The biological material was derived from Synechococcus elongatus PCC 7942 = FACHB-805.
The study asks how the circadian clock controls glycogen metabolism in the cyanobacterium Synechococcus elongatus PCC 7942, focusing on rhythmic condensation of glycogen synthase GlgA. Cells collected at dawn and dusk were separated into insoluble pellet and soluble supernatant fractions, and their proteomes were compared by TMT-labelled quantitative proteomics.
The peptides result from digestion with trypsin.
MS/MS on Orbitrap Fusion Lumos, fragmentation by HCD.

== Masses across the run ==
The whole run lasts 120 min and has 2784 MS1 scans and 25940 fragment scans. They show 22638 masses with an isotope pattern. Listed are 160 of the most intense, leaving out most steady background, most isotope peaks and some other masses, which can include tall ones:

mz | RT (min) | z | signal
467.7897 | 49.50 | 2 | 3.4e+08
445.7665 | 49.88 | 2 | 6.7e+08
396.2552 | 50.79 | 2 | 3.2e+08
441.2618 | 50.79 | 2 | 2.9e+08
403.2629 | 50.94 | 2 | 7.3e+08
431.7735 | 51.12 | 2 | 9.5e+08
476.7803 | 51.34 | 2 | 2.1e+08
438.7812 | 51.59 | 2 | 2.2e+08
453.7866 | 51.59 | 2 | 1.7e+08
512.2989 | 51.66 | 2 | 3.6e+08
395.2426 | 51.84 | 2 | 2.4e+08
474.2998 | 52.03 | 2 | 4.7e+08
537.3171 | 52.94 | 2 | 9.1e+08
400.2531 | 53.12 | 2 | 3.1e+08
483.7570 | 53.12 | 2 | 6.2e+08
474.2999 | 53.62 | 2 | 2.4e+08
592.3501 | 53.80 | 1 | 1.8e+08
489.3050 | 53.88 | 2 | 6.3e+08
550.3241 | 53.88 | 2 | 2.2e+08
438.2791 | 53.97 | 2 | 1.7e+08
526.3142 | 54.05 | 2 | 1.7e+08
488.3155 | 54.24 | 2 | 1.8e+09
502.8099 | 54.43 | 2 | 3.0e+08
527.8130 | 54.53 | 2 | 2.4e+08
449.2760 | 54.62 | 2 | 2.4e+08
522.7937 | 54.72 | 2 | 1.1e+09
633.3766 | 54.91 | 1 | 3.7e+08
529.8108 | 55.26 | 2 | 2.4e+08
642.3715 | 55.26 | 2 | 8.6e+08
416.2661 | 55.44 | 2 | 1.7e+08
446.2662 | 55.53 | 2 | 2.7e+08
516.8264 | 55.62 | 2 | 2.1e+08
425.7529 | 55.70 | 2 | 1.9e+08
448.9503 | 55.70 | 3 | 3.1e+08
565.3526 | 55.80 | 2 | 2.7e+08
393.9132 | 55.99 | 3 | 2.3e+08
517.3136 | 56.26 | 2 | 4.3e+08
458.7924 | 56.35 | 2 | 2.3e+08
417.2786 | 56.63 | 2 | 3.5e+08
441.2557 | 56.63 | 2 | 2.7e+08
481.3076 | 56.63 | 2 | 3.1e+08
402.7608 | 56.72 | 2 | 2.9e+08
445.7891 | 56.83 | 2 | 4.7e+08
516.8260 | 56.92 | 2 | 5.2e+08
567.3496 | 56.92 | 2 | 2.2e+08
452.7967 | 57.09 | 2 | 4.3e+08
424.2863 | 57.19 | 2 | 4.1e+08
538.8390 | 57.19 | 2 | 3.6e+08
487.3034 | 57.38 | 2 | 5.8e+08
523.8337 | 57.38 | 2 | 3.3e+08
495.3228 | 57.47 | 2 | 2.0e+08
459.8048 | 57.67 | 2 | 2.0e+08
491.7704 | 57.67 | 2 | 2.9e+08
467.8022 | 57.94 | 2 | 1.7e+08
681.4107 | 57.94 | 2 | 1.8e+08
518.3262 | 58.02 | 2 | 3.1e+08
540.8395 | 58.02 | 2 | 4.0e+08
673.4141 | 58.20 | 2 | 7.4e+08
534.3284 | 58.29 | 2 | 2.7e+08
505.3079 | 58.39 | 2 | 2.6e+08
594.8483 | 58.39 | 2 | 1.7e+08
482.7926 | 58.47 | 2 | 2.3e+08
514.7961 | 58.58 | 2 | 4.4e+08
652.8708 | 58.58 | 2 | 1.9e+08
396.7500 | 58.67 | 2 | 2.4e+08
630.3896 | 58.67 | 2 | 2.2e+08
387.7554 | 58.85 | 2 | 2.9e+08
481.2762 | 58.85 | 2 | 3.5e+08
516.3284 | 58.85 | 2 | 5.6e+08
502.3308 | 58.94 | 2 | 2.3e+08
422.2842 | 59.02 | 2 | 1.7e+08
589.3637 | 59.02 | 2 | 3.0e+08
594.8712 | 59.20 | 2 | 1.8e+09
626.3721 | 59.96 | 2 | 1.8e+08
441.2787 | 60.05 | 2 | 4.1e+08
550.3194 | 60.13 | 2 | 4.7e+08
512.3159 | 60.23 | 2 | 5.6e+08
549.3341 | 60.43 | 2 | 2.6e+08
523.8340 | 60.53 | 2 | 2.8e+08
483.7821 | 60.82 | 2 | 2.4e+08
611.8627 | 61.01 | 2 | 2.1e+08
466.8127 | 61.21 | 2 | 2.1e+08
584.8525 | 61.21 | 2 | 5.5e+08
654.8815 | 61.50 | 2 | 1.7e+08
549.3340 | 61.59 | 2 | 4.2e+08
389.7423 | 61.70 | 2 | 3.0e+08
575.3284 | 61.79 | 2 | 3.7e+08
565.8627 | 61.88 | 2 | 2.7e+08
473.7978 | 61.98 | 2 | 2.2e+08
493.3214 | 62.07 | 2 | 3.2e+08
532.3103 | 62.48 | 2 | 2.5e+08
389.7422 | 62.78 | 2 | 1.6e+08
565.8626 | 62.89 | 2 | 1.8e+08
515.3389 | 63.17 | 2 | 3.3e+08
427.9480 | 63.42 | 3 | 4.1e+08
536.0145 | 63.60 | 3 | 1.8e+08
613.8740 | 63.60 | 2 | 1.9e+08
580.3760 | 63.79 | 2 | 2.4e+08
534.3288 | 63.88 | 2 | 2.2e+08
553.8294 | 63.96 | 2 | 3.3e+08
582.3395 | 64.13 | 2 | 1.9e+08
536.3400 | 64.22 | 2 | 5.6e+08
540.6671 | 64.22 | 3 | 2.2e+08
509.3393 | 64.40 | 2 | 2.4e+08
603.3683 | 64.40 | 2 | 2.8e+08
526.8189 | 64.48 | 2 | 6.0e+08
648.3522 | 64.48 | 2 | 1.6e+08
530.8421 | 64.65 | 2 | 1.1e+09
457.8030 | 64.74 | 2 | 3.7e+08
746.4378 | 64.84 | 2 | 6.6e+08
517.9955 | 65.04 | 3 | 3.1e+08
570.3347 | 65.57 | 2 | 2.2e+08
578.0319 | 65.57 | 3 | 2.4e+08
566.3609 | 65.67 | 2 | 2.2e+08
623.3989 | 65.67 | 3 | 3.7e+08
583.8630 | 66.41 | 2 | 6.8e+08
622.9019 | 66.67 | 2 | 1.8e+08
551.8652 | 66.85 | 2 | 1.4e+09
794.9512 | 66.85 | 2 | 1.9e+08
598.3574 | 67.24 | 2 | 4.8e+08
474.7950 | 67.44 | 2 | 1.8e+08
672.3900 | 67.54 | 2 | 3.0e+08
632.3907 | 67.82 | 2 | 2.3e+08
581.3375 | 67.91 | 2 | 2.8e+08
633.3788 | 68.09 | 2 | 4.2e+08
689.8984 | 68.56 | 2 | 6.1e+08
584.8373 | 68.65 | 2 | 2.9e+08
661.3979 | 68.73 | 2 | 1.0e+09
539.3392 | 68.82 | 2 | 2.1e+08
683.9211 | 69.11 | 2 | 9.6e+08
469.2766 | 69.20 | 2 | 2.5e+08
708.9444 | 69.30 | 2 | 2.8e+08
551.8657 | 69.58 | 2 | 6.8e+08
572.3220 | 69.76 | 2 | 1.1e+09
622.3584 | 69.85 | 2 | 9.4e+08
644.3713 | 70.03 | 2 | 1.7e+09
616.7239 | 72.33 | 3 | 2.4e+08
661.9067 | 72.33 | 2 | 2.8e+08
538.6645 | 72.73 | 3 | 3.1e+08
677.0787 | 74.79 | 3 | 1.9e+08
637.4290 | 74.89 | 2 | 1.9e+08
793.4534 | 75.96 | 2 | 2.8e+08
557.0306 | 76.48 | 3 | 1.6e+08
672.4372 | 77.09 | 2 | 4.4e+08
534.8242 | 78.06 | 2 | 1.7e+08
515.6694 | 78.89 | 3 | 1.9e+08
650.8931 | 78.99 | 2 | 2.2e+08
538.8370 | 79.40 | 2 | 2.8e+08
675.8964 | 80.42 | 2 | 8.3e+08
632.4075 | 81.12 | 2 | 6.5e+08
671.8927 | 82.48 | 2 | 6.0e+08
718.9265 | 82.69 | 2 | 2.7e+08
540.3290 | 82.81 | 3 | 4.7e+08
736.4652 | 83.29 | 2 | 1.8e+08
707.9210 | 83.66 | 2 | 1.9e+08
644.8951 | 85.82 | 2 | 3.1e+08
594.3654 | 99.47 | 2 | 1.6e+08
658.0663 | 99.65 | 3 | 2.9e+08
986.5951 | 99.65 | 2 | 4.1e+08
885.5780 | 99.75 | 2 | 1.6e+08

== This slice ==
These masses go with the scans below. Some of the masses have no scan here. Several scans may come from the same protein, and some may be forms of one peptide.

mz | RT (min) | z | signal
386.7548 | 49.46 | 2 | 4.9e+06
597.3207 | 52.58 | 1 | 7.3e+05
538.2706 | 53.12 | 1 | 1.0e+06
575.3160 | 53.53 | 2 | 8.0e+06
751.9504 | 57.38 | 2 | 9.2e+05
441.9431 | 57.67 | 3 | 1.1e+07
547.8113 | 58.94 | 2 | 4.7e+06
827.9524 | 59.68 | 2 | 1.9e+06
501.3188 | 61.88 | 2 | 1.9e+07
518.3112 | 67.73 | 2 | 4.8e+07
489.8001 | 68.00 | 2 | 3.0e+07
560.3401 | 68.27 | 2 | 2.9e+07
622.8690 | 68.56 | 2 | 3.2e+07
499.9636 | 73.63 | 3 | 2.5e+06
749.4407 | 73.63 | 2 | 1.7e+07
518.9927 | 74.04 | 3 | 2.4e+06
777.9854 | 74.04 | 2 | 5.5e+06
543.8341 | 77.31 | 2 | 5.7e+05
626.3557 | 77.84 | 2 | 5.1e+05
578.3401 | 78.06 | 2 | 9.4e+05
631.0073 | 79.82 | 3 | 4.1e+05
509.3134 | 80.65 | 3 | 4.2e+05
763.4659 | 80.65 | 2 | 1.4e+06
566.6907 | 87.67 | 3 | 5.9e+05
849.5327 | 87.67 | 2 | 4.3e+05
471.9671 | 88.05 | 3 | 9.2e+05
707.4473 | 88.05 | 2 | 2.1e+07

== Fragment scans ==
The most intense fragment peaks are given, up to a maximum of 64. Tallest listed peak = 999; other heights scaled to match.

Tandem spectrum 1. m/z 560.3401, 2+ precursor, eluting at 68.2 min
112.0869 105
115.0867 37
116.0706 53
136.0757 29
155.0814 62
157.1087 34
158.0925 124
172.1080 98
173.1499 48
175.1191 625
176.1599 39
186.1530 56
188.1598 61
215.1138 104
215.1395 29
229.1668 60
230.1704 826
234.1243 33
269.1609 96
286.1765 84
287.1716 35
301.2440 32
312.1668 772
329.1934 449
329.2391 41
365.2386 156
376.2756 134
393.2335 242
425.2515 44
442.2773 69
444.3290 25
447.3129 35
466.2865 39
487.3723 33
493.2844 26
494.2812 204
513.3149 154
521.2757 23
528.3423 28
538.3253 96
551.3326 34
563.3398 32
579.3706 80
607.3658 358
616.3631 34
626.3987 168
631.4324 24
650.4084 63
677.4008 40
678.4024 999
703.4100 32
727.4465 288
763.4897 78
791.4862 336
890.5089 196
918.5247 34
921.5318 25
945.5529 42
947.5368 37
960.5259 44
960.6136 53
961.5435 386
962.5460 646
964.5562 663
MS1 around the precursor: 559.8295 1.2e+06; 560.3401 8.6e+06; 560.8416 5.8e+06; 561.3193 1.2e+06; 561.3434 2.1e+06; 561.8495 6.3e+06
Interpreted peaks:
175.1191: y1 +R
329.1934: y3 +PG
442.2773: y4 +I
513.3149: y5 +A
626.3987: y6 +L
727.4465: y7 +T
393.2335: b1 +[TMT6plex]-Y
494.2812: b2 +T
607.3658: b3 +L
678.4024: b4 +A
791.4862: b5 +I
945.5529: b7 +PG
157.1087: y1-H2O
158.0925: y1-NH3
215.1138: y2-NH3
312.1668: y3-NH3
425.2515: y4-NH3
365.2386: a1
466.2865: a2
579.3706: a3
650.4084: a4
763.4897: a5
551.3326: parent-H2O++
155.0814: internal-PG
215.1395: internal-TL
286.1765: internal-TLA
112.0869: R-NH3 immonium
136.0757: Y immonium
230.1704: tag ion
Proposed peptide: [TMT6plex]-YTLAIPGR, very high

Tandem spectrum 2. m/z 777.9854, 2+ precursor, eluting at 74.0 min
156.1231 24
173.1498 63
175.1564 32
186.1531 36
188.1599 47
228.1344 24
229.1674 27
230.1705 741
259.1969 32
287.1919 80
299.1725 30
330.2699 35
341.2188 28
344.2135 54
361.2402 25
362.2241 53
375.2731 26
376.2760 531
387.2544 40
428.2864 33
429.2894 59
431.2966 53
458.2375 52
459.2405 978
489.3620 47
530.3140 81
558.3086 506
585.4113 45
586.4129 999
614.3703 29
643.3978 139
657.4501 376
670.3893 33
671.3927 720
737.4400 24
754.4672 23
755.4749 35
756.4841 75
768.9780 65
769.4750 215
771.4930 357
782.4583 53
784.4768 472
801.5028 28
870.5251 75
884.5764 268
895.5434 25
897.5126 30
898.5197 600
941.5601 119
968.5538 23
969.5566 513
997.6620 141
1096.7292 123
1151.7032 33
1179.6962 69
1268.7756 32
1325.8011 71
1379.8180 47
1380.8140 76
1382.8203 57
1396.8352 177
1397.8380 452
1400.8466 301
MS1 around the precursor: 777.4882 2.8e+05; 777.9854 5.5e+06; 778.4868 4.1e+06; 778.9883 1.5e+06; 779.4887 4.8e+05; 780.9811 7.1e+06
Interpreted peaks:
376.2760: y1 +K[TMT6plex]
489.3620: y2 +L
586.4129: y3 +P
657.4501: y4 +A
771.4930: y5 +N
884.5764: y6 +L
997.6620: y7 +L
1096.7292: y8 +V
1268.7756: y10 +GD
287.1919: b1 +[TMT6plex]-G
344.2135: b2 +G
459.2405: b3 +D
558.3086: b4 +V
671.3927: b5 +L
784.4768: b6 +L
898.5197: b7 +N
969.5566: b8 +A
1179.6962: b10 +PL
754.4672: y5-NH3
259.1969: a1
530.3140: a4
643.3978: a5
756.4841: a6
870.5251: a7
941.5601: a8
1151.7032: a10
768.9780: parent-H2O++
769.4750: parent-NH3++
228.1344: internal-LN
299.1725: internal-LNA
341.2188: internal-LLN
230.1705: tag ion
Proposed peptide: [TMT6plex]-GGDVLLNAPLK[TMT6plex], very high

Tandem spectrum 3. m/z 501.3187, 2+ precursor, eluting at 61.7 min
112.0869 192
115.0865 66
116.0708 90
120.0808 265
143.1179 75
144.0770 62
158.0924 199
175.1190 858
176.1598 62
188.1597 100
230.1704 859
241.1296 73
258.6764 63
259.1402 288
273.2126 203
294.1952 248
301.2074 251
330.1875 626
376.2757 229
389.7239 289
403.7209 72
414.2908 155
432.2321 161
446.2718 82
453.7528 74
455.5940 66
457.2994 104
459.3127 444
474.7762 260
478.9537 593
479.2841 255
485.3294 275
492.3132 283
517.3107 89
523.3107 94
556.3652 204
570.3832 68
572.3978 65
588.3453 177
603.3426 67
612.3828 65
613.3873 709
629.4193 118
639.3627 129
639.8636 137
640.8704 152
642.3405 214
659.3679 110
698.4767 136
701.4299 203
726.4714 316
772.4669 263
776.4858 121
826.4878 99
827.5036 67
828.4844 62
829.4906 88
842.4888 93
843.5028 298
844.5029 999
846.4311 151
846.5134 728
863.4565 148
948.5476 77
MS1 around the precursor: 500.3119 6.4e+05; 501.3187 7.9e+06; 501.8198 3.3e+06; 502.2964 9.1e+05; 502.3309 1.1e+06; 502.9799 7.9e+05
Interpreted peaks:
175.1190: y1 +R
446.2718: y4 +GLT
517.3107: y5 +A
588.3453: y6 +A
701.4299: y7 +L
301.2074: b1 +[TMT6plex]-A
414.2908: b2 +L
485.3294: b3 +A
556.3652: b4 +A
613.3873: b5 +G
726.4714: b6 +L
158.0924: y1-NH3
259.1402: y2-NH3
273.2126: a1
698.4767: a6
492.3132: parent-H2O++
112.0869: R-NH3 immonium
230.1704: tag ion
Proposed peptide: [TMT6plex]-ALAAGLTR, very high

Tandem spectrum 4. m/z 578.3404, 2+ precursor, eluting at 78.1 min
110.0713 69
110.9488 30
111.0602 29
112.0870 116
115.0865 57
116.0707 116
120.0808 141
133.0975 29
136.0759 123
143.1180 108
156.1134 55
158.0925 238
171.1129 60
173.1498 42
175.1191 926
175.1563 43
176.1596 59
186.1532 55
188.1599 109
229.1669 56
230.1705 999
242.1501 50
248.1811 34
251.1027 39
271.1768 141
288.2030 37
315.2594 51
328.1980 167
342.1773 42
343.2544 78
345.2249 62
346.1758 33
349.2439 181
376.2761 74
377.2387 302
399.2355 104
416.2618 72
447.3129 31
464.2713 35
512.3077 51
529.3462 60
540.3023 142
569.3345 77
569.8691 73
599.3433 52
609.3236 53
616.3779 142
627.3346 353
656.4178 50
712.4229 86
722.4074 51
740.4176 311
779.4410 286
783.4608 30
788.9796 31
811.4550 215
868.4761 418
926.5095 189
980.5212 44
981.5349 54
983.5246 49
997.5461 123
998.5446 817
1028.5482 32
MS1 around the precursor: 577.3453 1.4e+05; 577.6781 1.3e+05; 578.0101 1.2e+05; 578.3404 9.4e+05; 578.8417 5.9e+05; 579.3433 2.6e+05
Interpreted peaks:
175.1191: y1 +R
288.2030: y2 +L
345.2249: y3 +G
416.2618: y4 +A
529.3462: y5 +L
616.3779: y6 +S
779.4410: y7 +Y
377.2387: b1 +[TMT6plex]-F
540.3023: b2 +Y
627.3346: b3 +S
740.4176: b4 +L
811.4550: b5 +A
868.4761: b6 +G
158.0925: y1-NH3
271.1768: y2-NH3
328.1980: y3-NH3
399.2355: y4-NH3
609.3236: b3-H2O
722.4074: b4-H2O
349.2439: a1
512.3077: a2
599.3433: a3
712.4229: a4
783.4608: a5
569.3345: parent-H2O++
143.1180: internal-GL-CO
171.1129: internal-GL
242.1501: internal-LAG
251.1027: internal-YS
112.0870: R-NH3 immonium
120.0808: F immonium
136.0759: Y immonium
230.1705: tag ion
Proposed peptide: [TMT6plex]-FYSLAGLR, very high

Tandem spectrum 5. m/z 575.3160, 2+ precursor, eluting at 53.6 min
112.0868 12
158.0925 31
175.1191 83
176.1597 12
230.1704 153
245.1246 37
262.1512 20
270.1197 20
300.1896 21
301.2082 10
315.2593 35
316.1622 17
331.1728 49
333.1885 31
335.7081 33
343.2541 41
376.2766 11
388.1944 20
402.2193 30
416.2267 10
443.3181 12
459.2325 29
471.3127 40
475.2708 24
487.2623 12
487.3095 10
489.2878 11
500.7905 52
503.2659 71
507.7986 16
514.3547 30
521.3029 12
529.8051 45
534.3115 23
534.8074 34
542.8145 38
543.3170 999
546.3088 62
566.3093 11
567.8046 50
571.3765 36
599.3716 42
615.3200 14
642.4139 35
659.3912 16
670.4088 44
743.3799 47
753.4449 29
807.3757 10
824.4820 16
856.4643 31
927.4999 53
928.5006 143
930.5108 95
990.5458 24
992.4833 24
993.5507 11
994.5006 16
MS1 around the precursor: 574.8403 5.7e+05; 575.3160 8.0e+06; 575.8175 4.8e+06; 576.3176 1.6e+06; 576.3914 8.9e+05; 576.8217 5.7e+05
Interpreted peaks:
175.1191: y1 +R
262.1512: y2 +S
333.1885: y3 +A
807.3757: y7
343.2541: b1 +[TMT6plex]-L
471.3127: b2 +Q
599.3716: b3 +Q
670.4088: b4 +A
158.0925: y1-NH3
245.1246: y2-NH3
316.1622: y3-NH3
416.2267: y4-CH4SO
487.2623: y5-CH4SO
615.3200: y6-CH4SO
743.3799: y7-CH4SO
753.4449: b5-CH4SO
824.4820: b6-CH4SO
315.2593: a1
443.3181: a2
571.3765: a3
642.4139: a4
543.3170: parent-CH4SO++
566.3093: parent-H2O++
112.0868: R-NH3 immonium
230.1704: tag ion
Proposed peptide: [TMT6plex]-LQQAM[Oxidation]ASR, very high

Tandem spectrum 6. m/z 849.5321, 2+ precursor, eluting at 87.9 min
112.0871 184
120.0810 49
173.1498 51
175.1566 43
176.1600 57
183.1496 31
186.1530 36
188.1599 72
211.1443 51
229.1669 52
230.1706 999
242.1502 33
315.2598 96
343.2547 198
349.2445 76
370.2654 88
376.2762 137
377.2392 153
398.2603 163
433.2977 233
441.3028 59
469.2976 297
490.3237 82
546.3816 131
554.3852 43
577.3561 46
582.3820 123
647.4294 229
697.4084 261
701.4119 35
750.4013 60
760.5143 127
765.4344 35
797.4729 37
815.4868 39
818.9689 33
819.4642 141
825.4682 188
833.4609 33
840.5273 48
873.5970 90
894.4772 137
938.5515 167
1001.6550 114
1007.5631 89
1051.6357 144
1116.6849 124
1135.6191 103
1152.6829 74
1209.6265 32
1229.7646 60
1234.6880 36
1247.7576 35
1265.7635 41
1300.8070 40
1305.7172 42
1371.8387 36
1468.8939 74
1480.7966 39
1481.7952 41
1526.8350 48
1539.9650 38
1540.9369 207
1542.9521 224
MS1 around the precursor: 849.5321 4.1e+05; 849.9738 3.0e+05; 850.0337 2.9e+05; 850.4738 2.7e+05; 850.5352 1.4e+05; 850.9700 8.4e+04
Interpreted peaks:
376.2762: y1 +K[TMT6plex]
433.2977: y2 +G
546.3816: y3 +L
647.4294: y4 +T
760.5143: y5 +I
873.5970: y6 +L
1001.6550: y7 +Q
1116.6849: y8 +D
1229.7646: y9 +I
1300.8070: y10 +A
1371.8387: y11 +A
398.2603: b2 +[TMT6plex]-PA
469.2976: b3 +A
582.3820: b4 +I
697.4084: b5 +D
825.4682: b6 +Q
938.5515: b7 +L
1051.6357: b8 +I
1152.6829: b9 +T
1265.7635: b10 +L
1247.7576: b10-H2O
370.2654: a2
441.3028: a3
554.3852: a4
797.4729: a6
840.5273: parent-H2O++
242.1502: internal-QL
230.1706: tag ion
Proposed peptide: [TMT6plex]-PAAIDQLITLGK[TMT6plex], very high

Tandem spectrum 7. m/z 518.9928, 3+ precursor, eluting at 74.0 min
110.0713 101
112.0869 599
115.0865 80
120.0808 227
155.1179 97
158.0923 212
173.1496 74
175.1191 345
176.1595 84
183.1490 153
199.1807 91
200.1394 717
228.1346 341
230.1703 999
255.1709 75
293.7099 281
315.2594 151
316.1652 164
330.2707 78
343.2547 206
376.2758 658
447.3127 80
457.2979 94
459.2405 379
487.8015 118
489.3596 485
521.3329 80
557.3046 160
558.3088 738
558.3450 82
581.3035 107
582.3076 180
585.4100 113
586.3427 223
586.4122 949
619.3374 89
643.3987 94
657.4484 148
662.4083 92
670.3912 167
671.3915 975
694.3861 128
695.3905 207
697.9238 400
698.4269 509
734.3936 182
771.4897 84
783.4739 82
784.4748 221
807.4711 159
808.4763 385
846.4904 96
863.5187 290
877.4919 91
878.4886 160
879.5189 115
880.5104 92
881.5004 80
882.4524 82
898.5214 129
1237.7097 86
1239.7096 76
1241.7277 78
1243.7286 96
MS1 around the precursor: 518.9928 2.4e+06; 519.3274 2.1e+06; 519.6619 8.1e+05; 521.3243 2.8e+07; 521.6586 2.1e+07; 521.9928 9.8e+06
Same neutral mass as scan 2, in a different charge state and at about the same time. The peaks in common include that scan's b5, b6, b7, y1, y2, y3, y4 and y5.
Interpreted peaks:
376.2758: y1 +K[TMT6plex]
489.3596: y2 +L
586.4122: y3 +P
293.7099: y3++
657.4484: y4 +A
771.4897: y5 +N
459.2405: b3 +[TMT6plex]-GGD
558.3088: b4 +V
671.3915: b5 +L
784.4748: b6 +L
898.5214: b7 +N
880.5104: b7-H2O
881.5004: b7-NH3
643.3987: a5
230.1703: tag ion
Proposed peptide: [TMT6plex]-GGDVLLNAPLK[TMT6plex], very high

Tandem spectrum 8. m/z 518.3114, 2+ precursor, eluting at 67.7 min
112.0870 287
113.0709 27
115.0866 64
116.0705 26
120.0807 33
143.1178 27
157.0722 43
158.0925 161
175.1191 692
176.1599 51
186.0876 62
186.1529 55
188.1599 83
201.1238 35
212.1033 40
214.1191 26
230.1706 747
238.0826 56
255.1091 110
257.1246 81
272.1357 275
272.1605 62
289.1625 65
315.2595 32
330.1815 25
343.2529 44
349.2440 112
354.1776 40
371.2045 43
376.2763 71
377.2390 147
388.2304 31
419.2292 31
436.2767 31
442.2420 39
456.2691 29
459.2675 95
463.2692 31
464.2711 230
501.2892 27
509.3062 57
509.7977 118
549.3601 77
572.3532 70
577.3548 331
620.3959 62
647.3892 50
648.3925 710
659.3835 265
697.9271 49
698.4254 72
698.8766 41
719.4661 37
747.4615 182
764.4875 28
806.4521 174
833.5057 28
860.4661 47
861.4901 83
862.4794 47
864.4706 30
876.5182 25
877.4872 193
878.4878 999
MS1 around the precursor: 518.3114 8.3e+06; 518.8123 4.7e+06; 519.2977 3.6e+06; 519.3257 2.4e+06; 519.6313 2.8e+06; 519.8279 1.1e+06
Interpreted peaks:
175.1191: y1 +R
289.1625: y2 +N
388.2304: y3 +V
459.2675: y4 +A
572.3532: y5 +L
659.3835: y6 +S
377.2390: b1 +[TMT6plex]-F
464.2711: b2 +S
577.3548: b3 +L
648.3925: b4 +A
747.4615: b5 +V
158.0925: y1-NH3
272.1357: y2-NH3
371.2045: y3-NH3
442.2420: y4-NH3
349.2440: a1
436.2767: a2
549.3601: a3
620.3959: a4
719.4661: a5
509.3062: parent-H2O++
509.7977: parent-NH3++
201.1238: internal-SL
214.1191: internal-VN
272.1605: internal-SLA
112.0870: R-NH3 immonium
120.0807: F immonium
230.1706: tag ion
Proposed peptide: [TMT6plex]-FSLAVNR, very high

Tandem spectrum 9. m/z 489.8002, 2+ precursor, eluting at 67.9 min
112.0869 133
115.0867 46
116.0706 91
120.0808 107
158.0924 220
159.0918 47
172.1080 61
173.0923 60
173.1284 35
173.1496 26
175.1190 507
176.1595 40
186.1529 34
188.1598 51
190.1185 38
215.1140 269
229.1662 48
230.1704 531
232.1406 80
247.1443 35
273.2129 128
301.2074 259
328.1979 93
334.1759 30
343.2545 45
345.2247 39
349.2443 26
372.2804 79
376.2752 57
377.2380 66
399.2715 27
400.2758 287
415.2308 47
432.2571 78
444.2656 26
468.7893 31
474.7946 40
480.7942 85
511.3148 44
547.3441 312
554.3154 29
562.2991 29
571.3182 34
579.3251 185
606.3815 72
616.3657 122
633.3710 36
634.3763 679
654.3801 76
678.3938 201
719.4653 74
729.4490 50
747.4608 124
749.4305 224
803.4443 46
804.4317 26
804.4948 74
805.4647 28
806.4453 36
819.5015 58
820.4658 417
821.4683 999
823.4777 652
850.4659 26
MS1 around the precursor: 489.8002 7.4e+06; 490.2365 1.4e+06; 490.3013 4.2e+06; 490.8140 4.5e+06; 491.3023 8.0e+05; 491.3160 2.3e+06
Interpreted peaks:
175.1190: y1 +R
232.1406: y2 +G
345.2247: y3 +I
432.2571: y4 +S
579.3251: y5 +F
678.3938: y6 +V
301.2074: b1 +[TMT6plex]-A
400.2758: b2 +V
547.3441: b3 +F
634.3763: b4 +S
747.4608: b5 +I
158.0924: y1-NH3
215.1140: y2-NH3
328.1979: y3-NH3
415.2308: y4-NH3
562.2991: y5-NH3
616.3657: b4-H2O
729.4490: b5-H2O
273.2129: a1
372.2804: a2
606.3815: a4
719.4653: a5
480.7942: parent-H2O++
247.1443: internal-VF
334.1759: internal-VFS
112.0869: R-NH3 immonium
120.0808: F immonium
230.1704: tag ion
Proposed peptide: [TMT6plex]-AVFSIGR, very high

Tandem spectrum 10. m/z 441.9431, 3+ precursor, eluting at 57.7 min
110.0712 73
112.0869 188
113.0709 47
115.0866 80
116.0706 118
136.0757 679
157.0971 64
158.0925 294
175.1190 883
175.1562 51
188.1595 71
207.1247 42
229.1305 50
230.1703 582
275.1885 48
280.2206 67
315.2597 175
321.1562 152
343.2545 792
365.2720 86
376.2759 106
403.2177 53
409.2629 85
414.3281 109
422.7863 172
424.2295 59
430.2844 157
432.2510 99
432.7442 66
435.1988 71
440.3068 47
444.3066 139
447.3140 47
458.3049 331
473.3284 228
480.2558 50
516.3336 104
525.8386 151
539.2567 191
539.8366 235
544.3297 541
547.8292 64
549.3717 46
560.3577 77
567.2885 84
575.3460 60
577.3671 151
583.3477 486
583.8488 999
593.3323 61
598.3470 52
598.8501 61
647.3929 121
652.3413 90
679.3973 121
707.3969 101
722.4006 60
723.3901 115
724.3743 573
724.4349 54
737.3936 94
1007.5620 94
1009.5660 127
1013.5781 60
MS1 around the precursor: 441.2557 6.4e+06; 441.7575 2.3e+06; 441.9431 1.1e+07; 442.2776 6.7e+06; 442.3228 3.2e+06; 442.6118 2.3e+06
Interpreted peaks:
175.1190: y1 +R
480.2558: y4 +AYA
567.2885: y5 +S
737.3936: y7 +GL
422.7863: b4++
458.3049: b5++ +A
539.8366: b6++ +Y
158.0925: y1-NH3
229.1305: y2-NH3
112.0869: R-NH3 immonium
136.0757: Y immonium
230.1703: tag ion
Proposed peptide: [TMT6plex]-K[TMT6plex]GLSAYAR, very high

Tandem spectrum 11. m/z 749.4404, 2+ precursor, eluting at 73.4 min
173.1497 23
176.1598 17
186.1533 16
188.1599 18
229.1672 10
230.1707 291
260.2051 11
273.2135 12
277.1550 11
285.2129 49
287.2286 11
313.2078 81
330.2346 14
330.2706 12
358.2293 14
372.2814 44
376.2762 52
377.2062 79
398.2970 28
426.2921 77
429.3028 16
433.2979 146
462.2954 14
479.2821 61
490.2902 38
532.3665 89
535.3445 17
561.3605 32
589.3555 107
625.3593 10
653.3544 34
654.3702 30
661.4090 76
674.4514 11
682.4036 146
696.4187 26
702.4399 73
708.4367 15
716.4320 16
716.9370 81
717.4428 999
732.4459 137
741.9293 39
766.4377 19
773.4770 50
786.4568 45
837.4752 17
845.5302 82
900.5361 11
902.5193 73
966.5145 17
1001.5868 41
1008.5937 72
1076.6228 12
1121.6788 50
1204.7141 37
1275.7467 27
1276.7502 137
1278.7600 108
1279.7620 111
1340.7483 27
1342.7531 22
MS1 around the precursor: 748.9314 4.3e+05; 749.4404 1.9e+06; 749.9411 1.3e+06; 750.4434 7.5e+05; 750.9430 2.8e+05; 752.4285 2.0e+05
Interpreted peaks:
376.2762: y1 +K[TMT6plex]
433.2979: y2 +G
532.3665: y3 +V
661.4090: y4 +E
732.4459: y5 +A
845.5302: y6 +L
1008.5937: y7 +Y
1121.6788: y8 +L
377.2062: b1 +[TMT6plex]-M[Oxidation]
490.2902: b2 +L
653.3544: b3 +Y
766.4377: b4 +L
837.4752: b5 +A
966.5145: b6 +E
426.2921: b2-CH4SO
589.3555: b3-CH4SO
702.4399: b4-CH4SO
773.4770: b5-CH4SO
902.5193: b6-CH4SO
1001.5868: b7-CH4SO
462.2954: a2
625.3593: a3
717.4428: parent-CH4SO++
230.1707: tag ion
Proposed peptide: [TMT6plex]-M[Oxidation]LYLAEVGK[TMT6plex], very high

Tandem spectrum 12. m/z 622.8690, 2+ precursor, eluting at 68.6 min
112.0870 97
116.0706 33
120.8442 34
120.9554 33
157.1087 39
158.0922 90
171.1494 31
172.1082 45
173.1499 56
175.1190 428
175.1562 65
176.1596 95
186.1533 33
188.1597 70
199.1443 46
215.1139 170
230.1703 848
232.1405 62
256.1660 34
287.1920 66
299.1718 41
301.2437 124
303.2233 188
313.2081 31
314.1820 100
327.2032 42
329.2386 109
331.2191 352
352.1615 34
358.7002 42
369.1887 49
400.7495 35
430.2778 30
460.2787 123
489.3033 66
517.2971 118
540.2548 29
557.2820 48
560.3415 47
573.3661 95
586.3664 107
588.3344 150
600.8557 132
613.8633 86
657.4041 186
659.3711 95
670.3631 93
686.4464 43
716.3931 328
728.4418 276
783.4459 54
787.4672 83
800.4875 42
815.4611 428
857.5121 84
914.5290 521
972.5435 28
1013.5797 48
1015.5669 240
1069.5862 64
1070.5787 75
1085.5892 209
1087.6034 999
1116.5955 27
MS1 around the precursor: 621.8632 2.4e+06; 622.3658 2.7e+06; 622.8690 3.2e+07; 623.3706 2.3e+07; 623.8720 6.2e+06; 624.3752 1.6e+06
Interpreted peaks:
175.1190: y1 +R
232.1405: y2 +G
430.2778: y4 +VV
586.3664: y6 +GV
657.4041: y7 +A
728.4418: y8 +A
331.2191: b1 +[TMT6plex]-T
517.2971: b2 +W
588.3344: b3 +A
659.3711: b4 +A
716.3931: b5 +G
815.4611: b6 +V
914.5290: b7 +V
157.1087: y1-H2O
158.0922: y1-NH3
215.1139: y2-NH3
314.1820: y3-NH3
303.2233: a1
489.3033: a2
560.3415: a3
787.4672: a6
613.8633: parent-H2O++
171.1494: internal-VV-CO
199.1443: internal-VV
256.1660: internal-GVV
299.1718: internal-AAGV
327.2032: internal-AGVV
112.0870: R-NH3 immonium
230.1703: tag ion
Proposed peptide: [TMT6plex]-TWAAGVVVGR, very high

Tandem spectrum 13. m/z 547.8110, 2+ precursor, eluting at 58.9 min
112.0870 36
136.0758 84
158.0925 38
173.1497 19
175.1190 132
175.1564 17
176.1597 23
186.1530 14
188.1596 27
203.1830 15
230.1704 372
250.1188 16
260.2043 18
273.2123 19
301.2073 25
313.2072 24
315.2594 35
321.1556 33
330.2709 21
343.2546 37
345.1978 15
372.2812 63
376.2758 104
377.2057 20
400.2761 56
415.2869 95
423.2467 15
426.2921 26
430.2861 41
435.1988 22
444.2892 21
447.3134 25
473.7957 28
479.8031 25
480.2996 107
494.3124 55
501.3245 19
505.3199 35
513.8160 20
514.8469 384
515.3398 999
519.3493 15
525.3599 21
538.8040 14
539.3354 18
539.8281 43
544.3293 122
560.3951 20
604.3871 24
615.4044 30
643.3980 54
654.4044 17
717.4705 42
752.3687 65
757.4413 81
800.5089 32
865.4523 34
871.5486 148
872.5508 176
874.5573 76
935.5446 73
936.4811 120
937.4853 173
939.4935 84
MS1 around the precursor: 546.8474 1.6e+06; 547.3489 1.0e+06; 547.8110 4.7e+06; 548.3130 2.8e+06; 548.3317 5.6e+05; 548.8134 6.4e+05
Interpreted peaks:
175.1190: y1 +R
752.3687: y6
343.2546: b1 +[TMT6plex]-L
430.2861: b2 +S
544.3293: b3 +N
643.3980: b4 +V
757.4413: b5 +N
158.0925: y1-NH3
321.1556: y2-NH3
435.1988: y3-NH3
315.2594: a1
615.4044: a4
538.8040: parent-H2O++
112.0870: R-NH3 immonium
136.0758: Y immonium
230.1704: tag ion
Proposed peptide: [TMT6plex]-LSNVNYR, very high

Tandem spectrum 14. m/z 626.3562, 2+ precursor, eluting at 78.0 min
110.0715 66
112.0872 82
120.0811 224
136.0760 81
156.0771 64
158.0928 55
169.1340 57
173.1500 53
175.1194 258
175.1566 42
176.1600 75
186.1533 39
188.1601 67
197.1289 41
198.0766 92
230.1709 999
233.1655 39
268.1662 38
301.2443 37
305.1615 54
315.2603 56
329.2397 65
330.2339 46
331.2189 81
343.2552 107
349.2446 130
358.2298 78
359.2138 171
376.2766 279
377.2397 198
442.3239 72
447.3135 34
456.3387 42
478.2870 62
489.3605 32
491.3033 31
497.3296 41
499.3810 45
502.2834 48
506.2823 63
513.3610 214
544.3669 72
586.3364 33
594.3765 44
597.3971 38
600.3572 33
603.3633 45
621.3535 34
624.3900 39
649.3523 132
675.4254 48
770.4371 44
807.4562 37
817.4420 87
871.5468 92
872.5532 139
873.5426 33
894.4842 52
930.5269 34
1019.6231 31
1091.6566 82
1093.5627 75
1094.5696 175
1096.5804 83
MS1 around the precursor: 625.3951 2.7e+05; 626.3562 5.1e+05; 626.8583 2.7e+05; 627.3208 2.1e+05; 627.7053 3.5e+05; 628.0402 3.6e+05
Interpreted peaks:
175.1194: y1 +R
603.3633: y5
807.4562: y7 +GF
894.4842: y8 +S
358.2298: b1 +[TMT6plex]-Q
502.2834: b3 +SG
649.3523: b4 +F
817.4420: b6 +PA
930.5269: b7 +L
158.0928: y1-NH3
305.1615: y2-NH3
586.3364: y5-NH3
330.2339: a1
621.3535: a4
112.0872: R-NH3 immonium
120.0811: F immonium
230.1709: tag ion
Proposed peptide: [TMT6plex]-QSGFPALFR, very high

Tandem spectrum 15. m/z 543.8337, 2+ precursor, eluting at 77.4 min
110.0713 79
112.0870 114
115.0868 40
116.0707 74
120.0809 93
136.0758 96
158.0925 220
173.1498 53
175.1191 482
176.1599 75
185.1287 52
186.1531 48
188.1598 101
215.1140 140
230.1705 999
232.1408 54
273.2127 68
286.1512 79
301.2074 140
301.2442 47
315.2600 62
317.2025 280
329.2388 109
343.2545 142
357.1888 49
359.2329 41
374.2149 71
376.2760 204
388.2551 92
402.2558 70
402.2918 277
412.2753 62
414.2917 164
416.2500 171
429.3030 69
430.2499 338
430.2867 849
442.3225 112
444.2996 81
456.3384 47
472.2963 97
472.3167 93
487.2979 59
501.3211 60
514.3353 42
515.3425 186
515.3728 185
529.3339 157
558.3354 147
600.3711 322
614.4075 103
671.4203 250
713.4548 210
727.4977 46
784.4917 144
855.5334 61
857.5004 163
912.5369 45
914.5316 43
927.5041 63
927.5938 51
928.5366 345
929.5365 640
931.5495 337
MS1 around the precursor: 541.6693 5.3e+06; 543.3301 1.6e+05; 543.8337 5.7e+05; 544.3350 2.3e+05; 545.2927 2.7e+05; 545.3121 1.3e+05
Interpreted peaks:
175.1191: y1 +R
232.1408: y2 +G
374.2149: y4 +AA
487.2979: y5 +I
558.3354: y6 +A
671.4203: y7 +L
416.2500: b1 +[TMT6plex]-W
529.3339: b2 +L
600.3711: b3 +A
713.4548: b4 +I
784.4917: b5 +A
855.5334: b6 +A
158.0925: y1-NH3
215.1140: y2-NH3
286.1512: y3-NH3
357.1888: y4-NH3
388.2551: a1
112.0870: R-NH3 immonium
230.1705: tag ion
Proposed peptide: [TMT6plex]-WLAIAAGR, very high

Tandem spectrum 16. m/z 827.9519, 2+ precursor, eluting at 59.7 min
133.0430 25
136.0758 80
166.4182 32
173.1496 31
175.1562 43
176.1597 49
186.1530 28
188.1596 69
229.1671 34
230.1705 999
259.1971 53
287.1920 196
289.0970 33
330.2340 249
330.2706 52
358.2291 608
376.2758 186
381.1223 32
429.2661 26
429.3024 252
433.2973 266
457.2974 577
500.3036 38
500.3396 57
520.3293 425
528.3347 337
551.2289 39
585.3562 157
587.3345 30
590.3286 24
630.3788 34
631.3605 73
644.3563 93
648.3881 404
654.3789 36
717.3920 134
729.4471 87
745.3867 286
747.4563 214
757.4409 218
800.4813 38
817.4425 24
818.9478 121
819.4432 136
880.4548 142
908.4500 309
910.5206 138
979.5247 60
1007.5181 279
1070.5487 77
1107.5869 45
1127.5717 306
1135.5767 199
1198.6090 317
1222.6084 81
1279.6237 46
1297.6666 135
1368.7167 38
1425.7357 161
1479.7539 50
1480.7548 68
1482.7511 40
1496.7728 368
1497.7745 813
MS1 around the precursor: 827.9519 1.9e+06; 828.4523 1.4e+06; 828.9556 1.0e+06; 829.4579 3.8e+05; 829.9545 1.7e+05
Interpreted peaks:
376.2758: y1 +K[TMT6plex]
433.2973: y2 +G
520.3293: y3 +S
648.3881: y4 +Q
747.4563: y5 +V
910.5206: y6 +Y
1070.5487: y7 +C[Carbamidomethyl]
1127.5717: y8 +G
1198.6090: y9 +A
1297.6666: y10 +V
1368.7167: y11 +A
287.1920: b1 +[TMT6plex]-G
358.2291: b2 +A
457.2974: b3 +V
528.3347: b4 +A
585.3562: b5 +G
745.3867: b6 +C[Carbamidomethyl]
908.4500: b7 +Y
1007.5181: b8 +V
1135.5767: b9 +Q
1222.6084: b10 +S
1279.6237: b11 +G
630.3788: y4-H2O
631.3605: y4-NH3
729.4471: y5-H2O
259.1971: a1
330.2340: a2
429.3024: a3
500.3396: a4
717.3920: a6
880.4548: a7
979.5247: a8
1107.5869: a9
818.9478: parent-H2O++
819.4432: parent-NH3++
289.0970: internal-AGC[Carbamidomethyl]
381.1223: internal-GC[Carbamidomethyl]Y
551.2289: internal-C[Carbamidomethyl]YVQ
133.0430: C(cam) immonium
136.0758: Y immonium
230.1705: tag ion
Proposed peptide: [TMT6plex]-GAVAGC[Carbamidomethyl]YVQSGK[TMT6plex], very high

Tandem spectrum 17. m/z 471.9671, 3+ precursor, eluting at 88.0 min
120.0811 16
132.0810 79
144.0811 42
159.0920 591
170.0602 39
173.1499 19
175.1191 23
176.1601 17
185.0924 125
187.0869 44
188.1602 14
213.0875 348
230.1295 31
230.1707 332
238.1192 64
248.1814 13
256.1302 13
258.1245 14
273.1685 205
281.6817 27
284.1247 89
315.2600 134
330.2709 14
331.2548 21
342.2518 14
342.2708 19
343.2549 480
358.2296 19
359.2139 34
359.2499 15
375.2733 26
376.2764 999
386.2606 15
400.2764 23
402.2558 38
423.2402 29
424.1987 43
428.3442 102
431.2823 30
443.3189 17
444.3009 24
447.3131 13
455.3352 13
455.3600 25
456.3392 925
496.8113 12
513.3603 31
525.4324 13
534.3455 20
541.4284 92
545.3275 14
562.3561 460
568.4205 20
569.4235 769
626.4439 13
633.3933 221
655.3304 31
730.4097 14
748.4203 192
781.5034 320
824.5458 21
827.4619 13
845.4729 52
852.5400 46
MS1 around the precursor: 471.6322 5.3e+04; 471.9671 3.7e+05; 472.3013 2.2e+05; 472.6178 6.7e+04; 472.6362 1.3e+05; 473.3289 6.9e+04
Interpreted peaks:
376.2764: y1 +K[TMT6plex]
562.3561: y2 +W
281.6817: y2++
633.3933: y3 +A
748.4203: y4 +D
845.4729: y5 +P
423.2402: y5++
343.2549: b1 +[TMT6plex]-L
456.3392: b2 +L
569.4235: b3 +L
781.5034: b5 +PD
852.5400: b6 +A
359.2499: y1-NH3
545.3275: y2-NH3
273.1685: y2-NH3++
730.4097: y4-H2O
827.4619: y5-H2O
315.2600: a1
428.3442: a2
541.4284: a3
824.5458: a6
185.0924: internal-PD-CO
213.0875: internal-PD
230.1295: internal-AW-CO
258.1245: internal-AW
284.1247: internal-PDA
159.0920: W immonium
230.1707: tag ion
Proposed peptide: [TMT6plex]-LLLPDAWK[TMT6plex], very high

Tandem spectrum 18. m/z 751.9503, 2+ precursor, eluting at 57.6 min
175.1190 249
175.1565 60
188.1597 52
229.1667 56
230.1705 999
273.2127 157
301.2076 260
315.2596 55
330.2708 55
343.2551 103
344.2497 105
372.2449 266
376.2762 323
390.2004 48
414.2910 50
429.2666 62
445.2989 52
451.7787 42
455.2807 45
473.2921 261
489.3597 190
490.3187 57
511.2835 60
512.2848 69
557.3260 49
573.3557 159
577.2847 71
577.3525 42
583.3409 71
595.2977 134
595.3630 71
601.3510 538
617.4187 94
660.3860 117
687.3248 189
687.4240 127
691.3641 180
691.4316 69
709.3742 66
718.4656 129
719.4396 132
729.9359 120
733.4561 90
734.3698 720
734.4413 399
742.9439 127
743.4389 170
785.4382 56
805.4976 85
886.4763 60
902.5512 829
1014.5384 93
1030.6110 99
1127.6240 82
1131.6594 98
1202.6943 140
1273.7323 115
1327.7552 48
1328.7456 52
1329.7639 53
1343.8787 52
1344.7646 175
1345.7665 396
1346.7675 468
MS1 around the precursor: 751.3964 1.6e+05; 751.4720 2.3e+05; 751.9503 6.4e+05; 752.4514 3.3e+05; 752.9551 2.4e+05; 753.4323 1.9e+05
Interpreted peaks:
376.2762: y1 +K[TMT6plex]
489.3597: y2 +L
617.4187: y3 +Q
718.4656: y4 +T
805.4976: y5 +S
902.5512: y6 +P
451.7787: y6++
1030.6110: y7 +Q
1131.6594: y8 +T
1202.6943: y9 +A
301.2076: b1 +[TMT6plex]-A
372.2449: b2 +A
473.2921: b3 +T
601.3510: b4 +Q
785.4382: b6 +PS
886.4763: b7 +T
1014.5384: b8 +Q
1127.6240: b9 +L
557.3260: y8-H2O++
455.2807: b3-H2O
583.3409: b4-H2O
273.2127: a1
344.2497: a2
445.2989: a3
573.3557: a4
742.9439: parent-H2O++
743.4389: parent-NH3++
230.1705: tag ion
Proposed peptide: [TMT6plex]-AATQPSTQLK[TMT6plex], very high

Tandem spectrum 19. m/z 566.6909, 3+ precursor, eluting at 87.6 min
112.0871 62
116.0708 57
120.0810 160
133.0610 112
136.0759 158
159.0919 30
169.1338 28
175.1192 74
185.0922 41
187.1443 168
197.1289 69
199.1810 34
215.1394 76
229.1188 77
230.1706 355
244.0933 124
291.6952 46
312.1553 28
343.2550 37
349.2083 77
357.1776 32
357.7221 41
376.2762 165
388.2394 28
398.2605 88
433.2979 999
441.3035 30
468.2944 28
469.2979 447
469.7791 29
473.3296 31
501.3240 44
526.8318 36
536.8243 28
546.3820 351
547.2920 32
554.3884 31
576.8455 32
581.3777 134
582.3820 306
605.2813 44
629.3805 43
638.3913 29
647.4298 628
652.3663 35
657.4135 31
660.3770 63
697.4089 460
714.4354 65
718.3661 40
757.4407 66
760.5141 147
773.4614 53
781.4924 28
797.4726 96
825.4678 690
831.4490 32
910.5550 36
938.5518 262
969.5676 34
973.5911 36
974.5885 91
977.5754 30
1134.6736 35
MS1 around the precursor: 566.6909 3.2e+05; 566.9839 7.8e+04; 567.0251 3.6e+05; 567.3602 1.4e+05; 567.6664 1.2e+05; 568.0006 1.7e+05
The same neutral mass as scan 6, at another charge and at about the same time. The peaks in common include scan 6's b5, b6, b7, y1, y2, y3, y4 and y5.
Interpreted peaks:
376.2762: y1 +K[TMT6plex]
433.2979: y2 +G
546.3820: y3 +L
647.4298: y4 +T
760.5141: y5 +I
398.2605: b2 +[TMT6plex]-PA
469.2979: b3 +A
582.3820: b4 +I
697.4089: b5 +D
825.4678: b6 +Q
938.5518: b7 +L
1134.6736: b9-H2O
441.3035: a3
554.3884: a4
797.4726: a6
910.5550: a7
187.1443: internal-IT-CO
197.1289: internal-IT-H2O
215.1394: internal-IT
229.1188: internal-ID
244.0933: internal-DQ
357.1776: internal-IDQ
230.1706: tag ion
Proposed peptide: [TMT6plex]-PAAIDQLITLGK[TMT6plex], very high

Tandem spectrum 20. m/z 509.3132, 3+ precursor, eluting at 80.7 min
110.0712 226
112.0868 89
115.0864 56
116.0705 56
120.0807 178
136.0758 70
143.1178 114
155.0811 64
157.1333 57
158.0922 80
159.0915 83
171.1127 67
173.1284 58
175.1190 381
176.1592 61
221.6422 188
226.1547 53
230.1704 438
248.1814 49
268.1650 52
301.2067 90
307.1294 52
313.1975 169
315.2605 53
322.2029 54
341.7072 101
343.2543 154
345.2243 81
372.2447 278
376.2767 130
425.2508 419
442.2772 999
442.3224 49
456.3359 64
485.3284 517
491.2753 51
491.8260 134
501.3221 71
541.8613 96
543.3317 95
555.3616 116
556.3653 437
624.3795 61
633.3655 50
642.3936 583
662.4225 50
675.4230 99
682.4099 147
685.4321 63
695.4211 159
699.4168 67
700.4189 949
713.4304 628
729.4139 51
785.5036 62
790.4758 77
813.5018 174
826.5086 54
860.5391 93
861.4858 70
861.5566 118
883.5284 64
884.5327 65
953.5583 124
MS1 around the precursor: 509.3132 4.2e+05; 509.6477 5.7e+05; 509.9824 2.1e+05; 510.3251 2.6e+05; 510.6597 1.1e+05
Interpreted peaks:
175.1190: y1 +R
345.2243: y3 +GL
442.2772: y4 +P
221.6422: y4++
555.3616: y5 +I
642.3936: y6 +S
713.4304: y7 +A
826.5086: y8 +L
883.5284: y9 +G
301.2067: b1 +[TMT6plex]-A
372.2447: b2 +A
485.3284: b3 +L
556.3653: b4 +A
700.4189: b6 +SG
813.5018: b7 +L
884.5327: b8 +A
158.0922: y1-NH3
425.2508: y4-NH3
624.3795: y6-H2O
695.4211: y7-H2O
682.4099: b6-H2O
953.5583: b9-H2O
785.5036: a7
143.1178: internal-GL-CO
155.0811: internal-PG
171.1127: internal-GL
268.1650: internal-IPG
112.0868: R-NH3 immonium
230.1704: tag ion
Proposed peptide: [TMT6plex]-AALASGLASIPGLR, very high

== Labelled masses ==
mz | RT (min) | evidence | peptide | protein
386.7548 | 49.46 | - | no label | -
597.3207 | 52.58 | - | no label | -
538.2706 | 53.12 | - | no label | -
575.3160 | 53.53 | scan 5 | [TMT6plex]-LQQAM[Oxidation]ASR | infB
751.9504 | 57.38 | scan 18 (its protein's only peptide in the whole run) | [TMT6plex]-AATQPSTQLK[TMT6plex] | RNA-binding S4 (Q31N36) (rests on one peptide)
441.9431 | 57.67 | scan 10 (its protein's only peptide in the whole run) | [TMT6plex]-K[TMT6plex]GLSAYAR | rpmB (rests on one peptide)
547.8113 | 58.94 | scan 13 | [TMT6plex]-LSNVNYR | Tfp pilus assembly protein PilN-like (Q31KD7)
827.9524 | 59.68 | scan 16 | [TMT6plex]-GAVAGC[Carbamidomethyl]YVQSGK[TMT6plex] | infB
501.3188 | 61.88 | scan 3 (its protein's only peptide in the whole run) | [TMT6plex]-ALAAGLTR | DUF1995 domain-containing protein (Q31LV9) (rests on one peptide)
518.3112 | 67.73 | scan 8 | [TMT6plex]-FSLAVNR | Single-stranded DNA-binding protein (Q31RI6)
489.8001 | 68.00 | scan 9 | [TMT6plex]-AVFSIGR | infB
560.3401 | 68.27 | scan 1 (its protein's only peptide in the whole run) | [TMT6plex]-YTLAIPGR | DUF2808 domain-containing protein (Q31MS6) (rests on one peptide)
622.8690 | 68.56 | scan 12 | [TMT6plex]-TWAAGVVVGR | pheT
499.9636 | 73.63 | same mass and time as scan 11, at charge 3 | [TMT6plex]-M[Oxidation]LYLAEVGK[TMT6plex] | Uncharacterized protein (Q31P50)
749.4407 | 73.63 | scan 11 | [TMT6plex]-M[Oxidation]LYLAEVGK[TMT6plex] | Uncharacterized protein (Q31P50)
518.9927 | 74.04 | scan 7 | [TMT6plex]-GGDVLLNAPLK[TMT6plex] | pds
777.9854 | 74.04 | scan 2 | [TMT6plex]-GGDVLLNAPLK[TMT6plex] | pds
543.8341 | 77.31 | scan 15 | [TMT6plex]-WLAIAAGR | Ribonuclease II (Q31MZ3)
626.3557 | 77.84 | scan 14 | [TMT6plex]-QSGFPALFR | Ribonuclease II (Q31MZ3)
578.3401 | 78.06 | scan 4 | [TMT6plex]-FYSLAGLR | threonine-phosphate decarboxylase (Q31P80)
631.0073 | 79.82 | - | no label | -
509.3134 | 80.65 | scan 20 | [TMT6plex]-AALASGLASIPGLR | threonine-phosphate decarboxylase (Q31P80)
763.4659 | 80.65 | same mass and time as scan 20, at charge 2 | [TMT6plex]-AALASGLASIPGLR | threonine-phosphate decarboxylase (Q31P80)
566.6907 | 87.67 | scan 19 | [TMT6plex]-PAAIDQLITLGK[TMT6plex] | ffh
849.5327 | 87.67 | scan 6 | [TMT6plex]-PAAIDQLITLGK[TMT6plex] | ffh
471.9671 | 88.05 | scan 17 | [TMT6plex]-LLLPDAWK[TMT6plex] | pds
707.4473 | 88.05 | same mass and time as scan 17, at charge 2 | [TMT6plex]-LLLPDAWK[TMT6plex] | pds

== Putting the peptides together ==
- Scans 2, 7 and 17: 2 peptides of 15-cis-phytoene desaturase (pds, P26294). These scans cover residues 228-238 and 280-287 of its 474 residues.
- Scans 4 and 20: 2 peptides of threonine-phosphate decarboxylase (Synpcc7942_1109, Q31P80). These scans cover residues 216-223 and 276-289 of its 357 residues.
- Scans 5, 9 and 16: 3 peptides of Translation initiation factor IF-2 (infB, Q31LL9). These scans cover residues 803-810 and 942-960 of its 1030 residues.
- Scans 14 and 15: 2 peptides of Ribonuclease II (Synpcc7942_1546, Q31MZ3). These scans cover residues 142-149 and 199-207 of its 465 residues.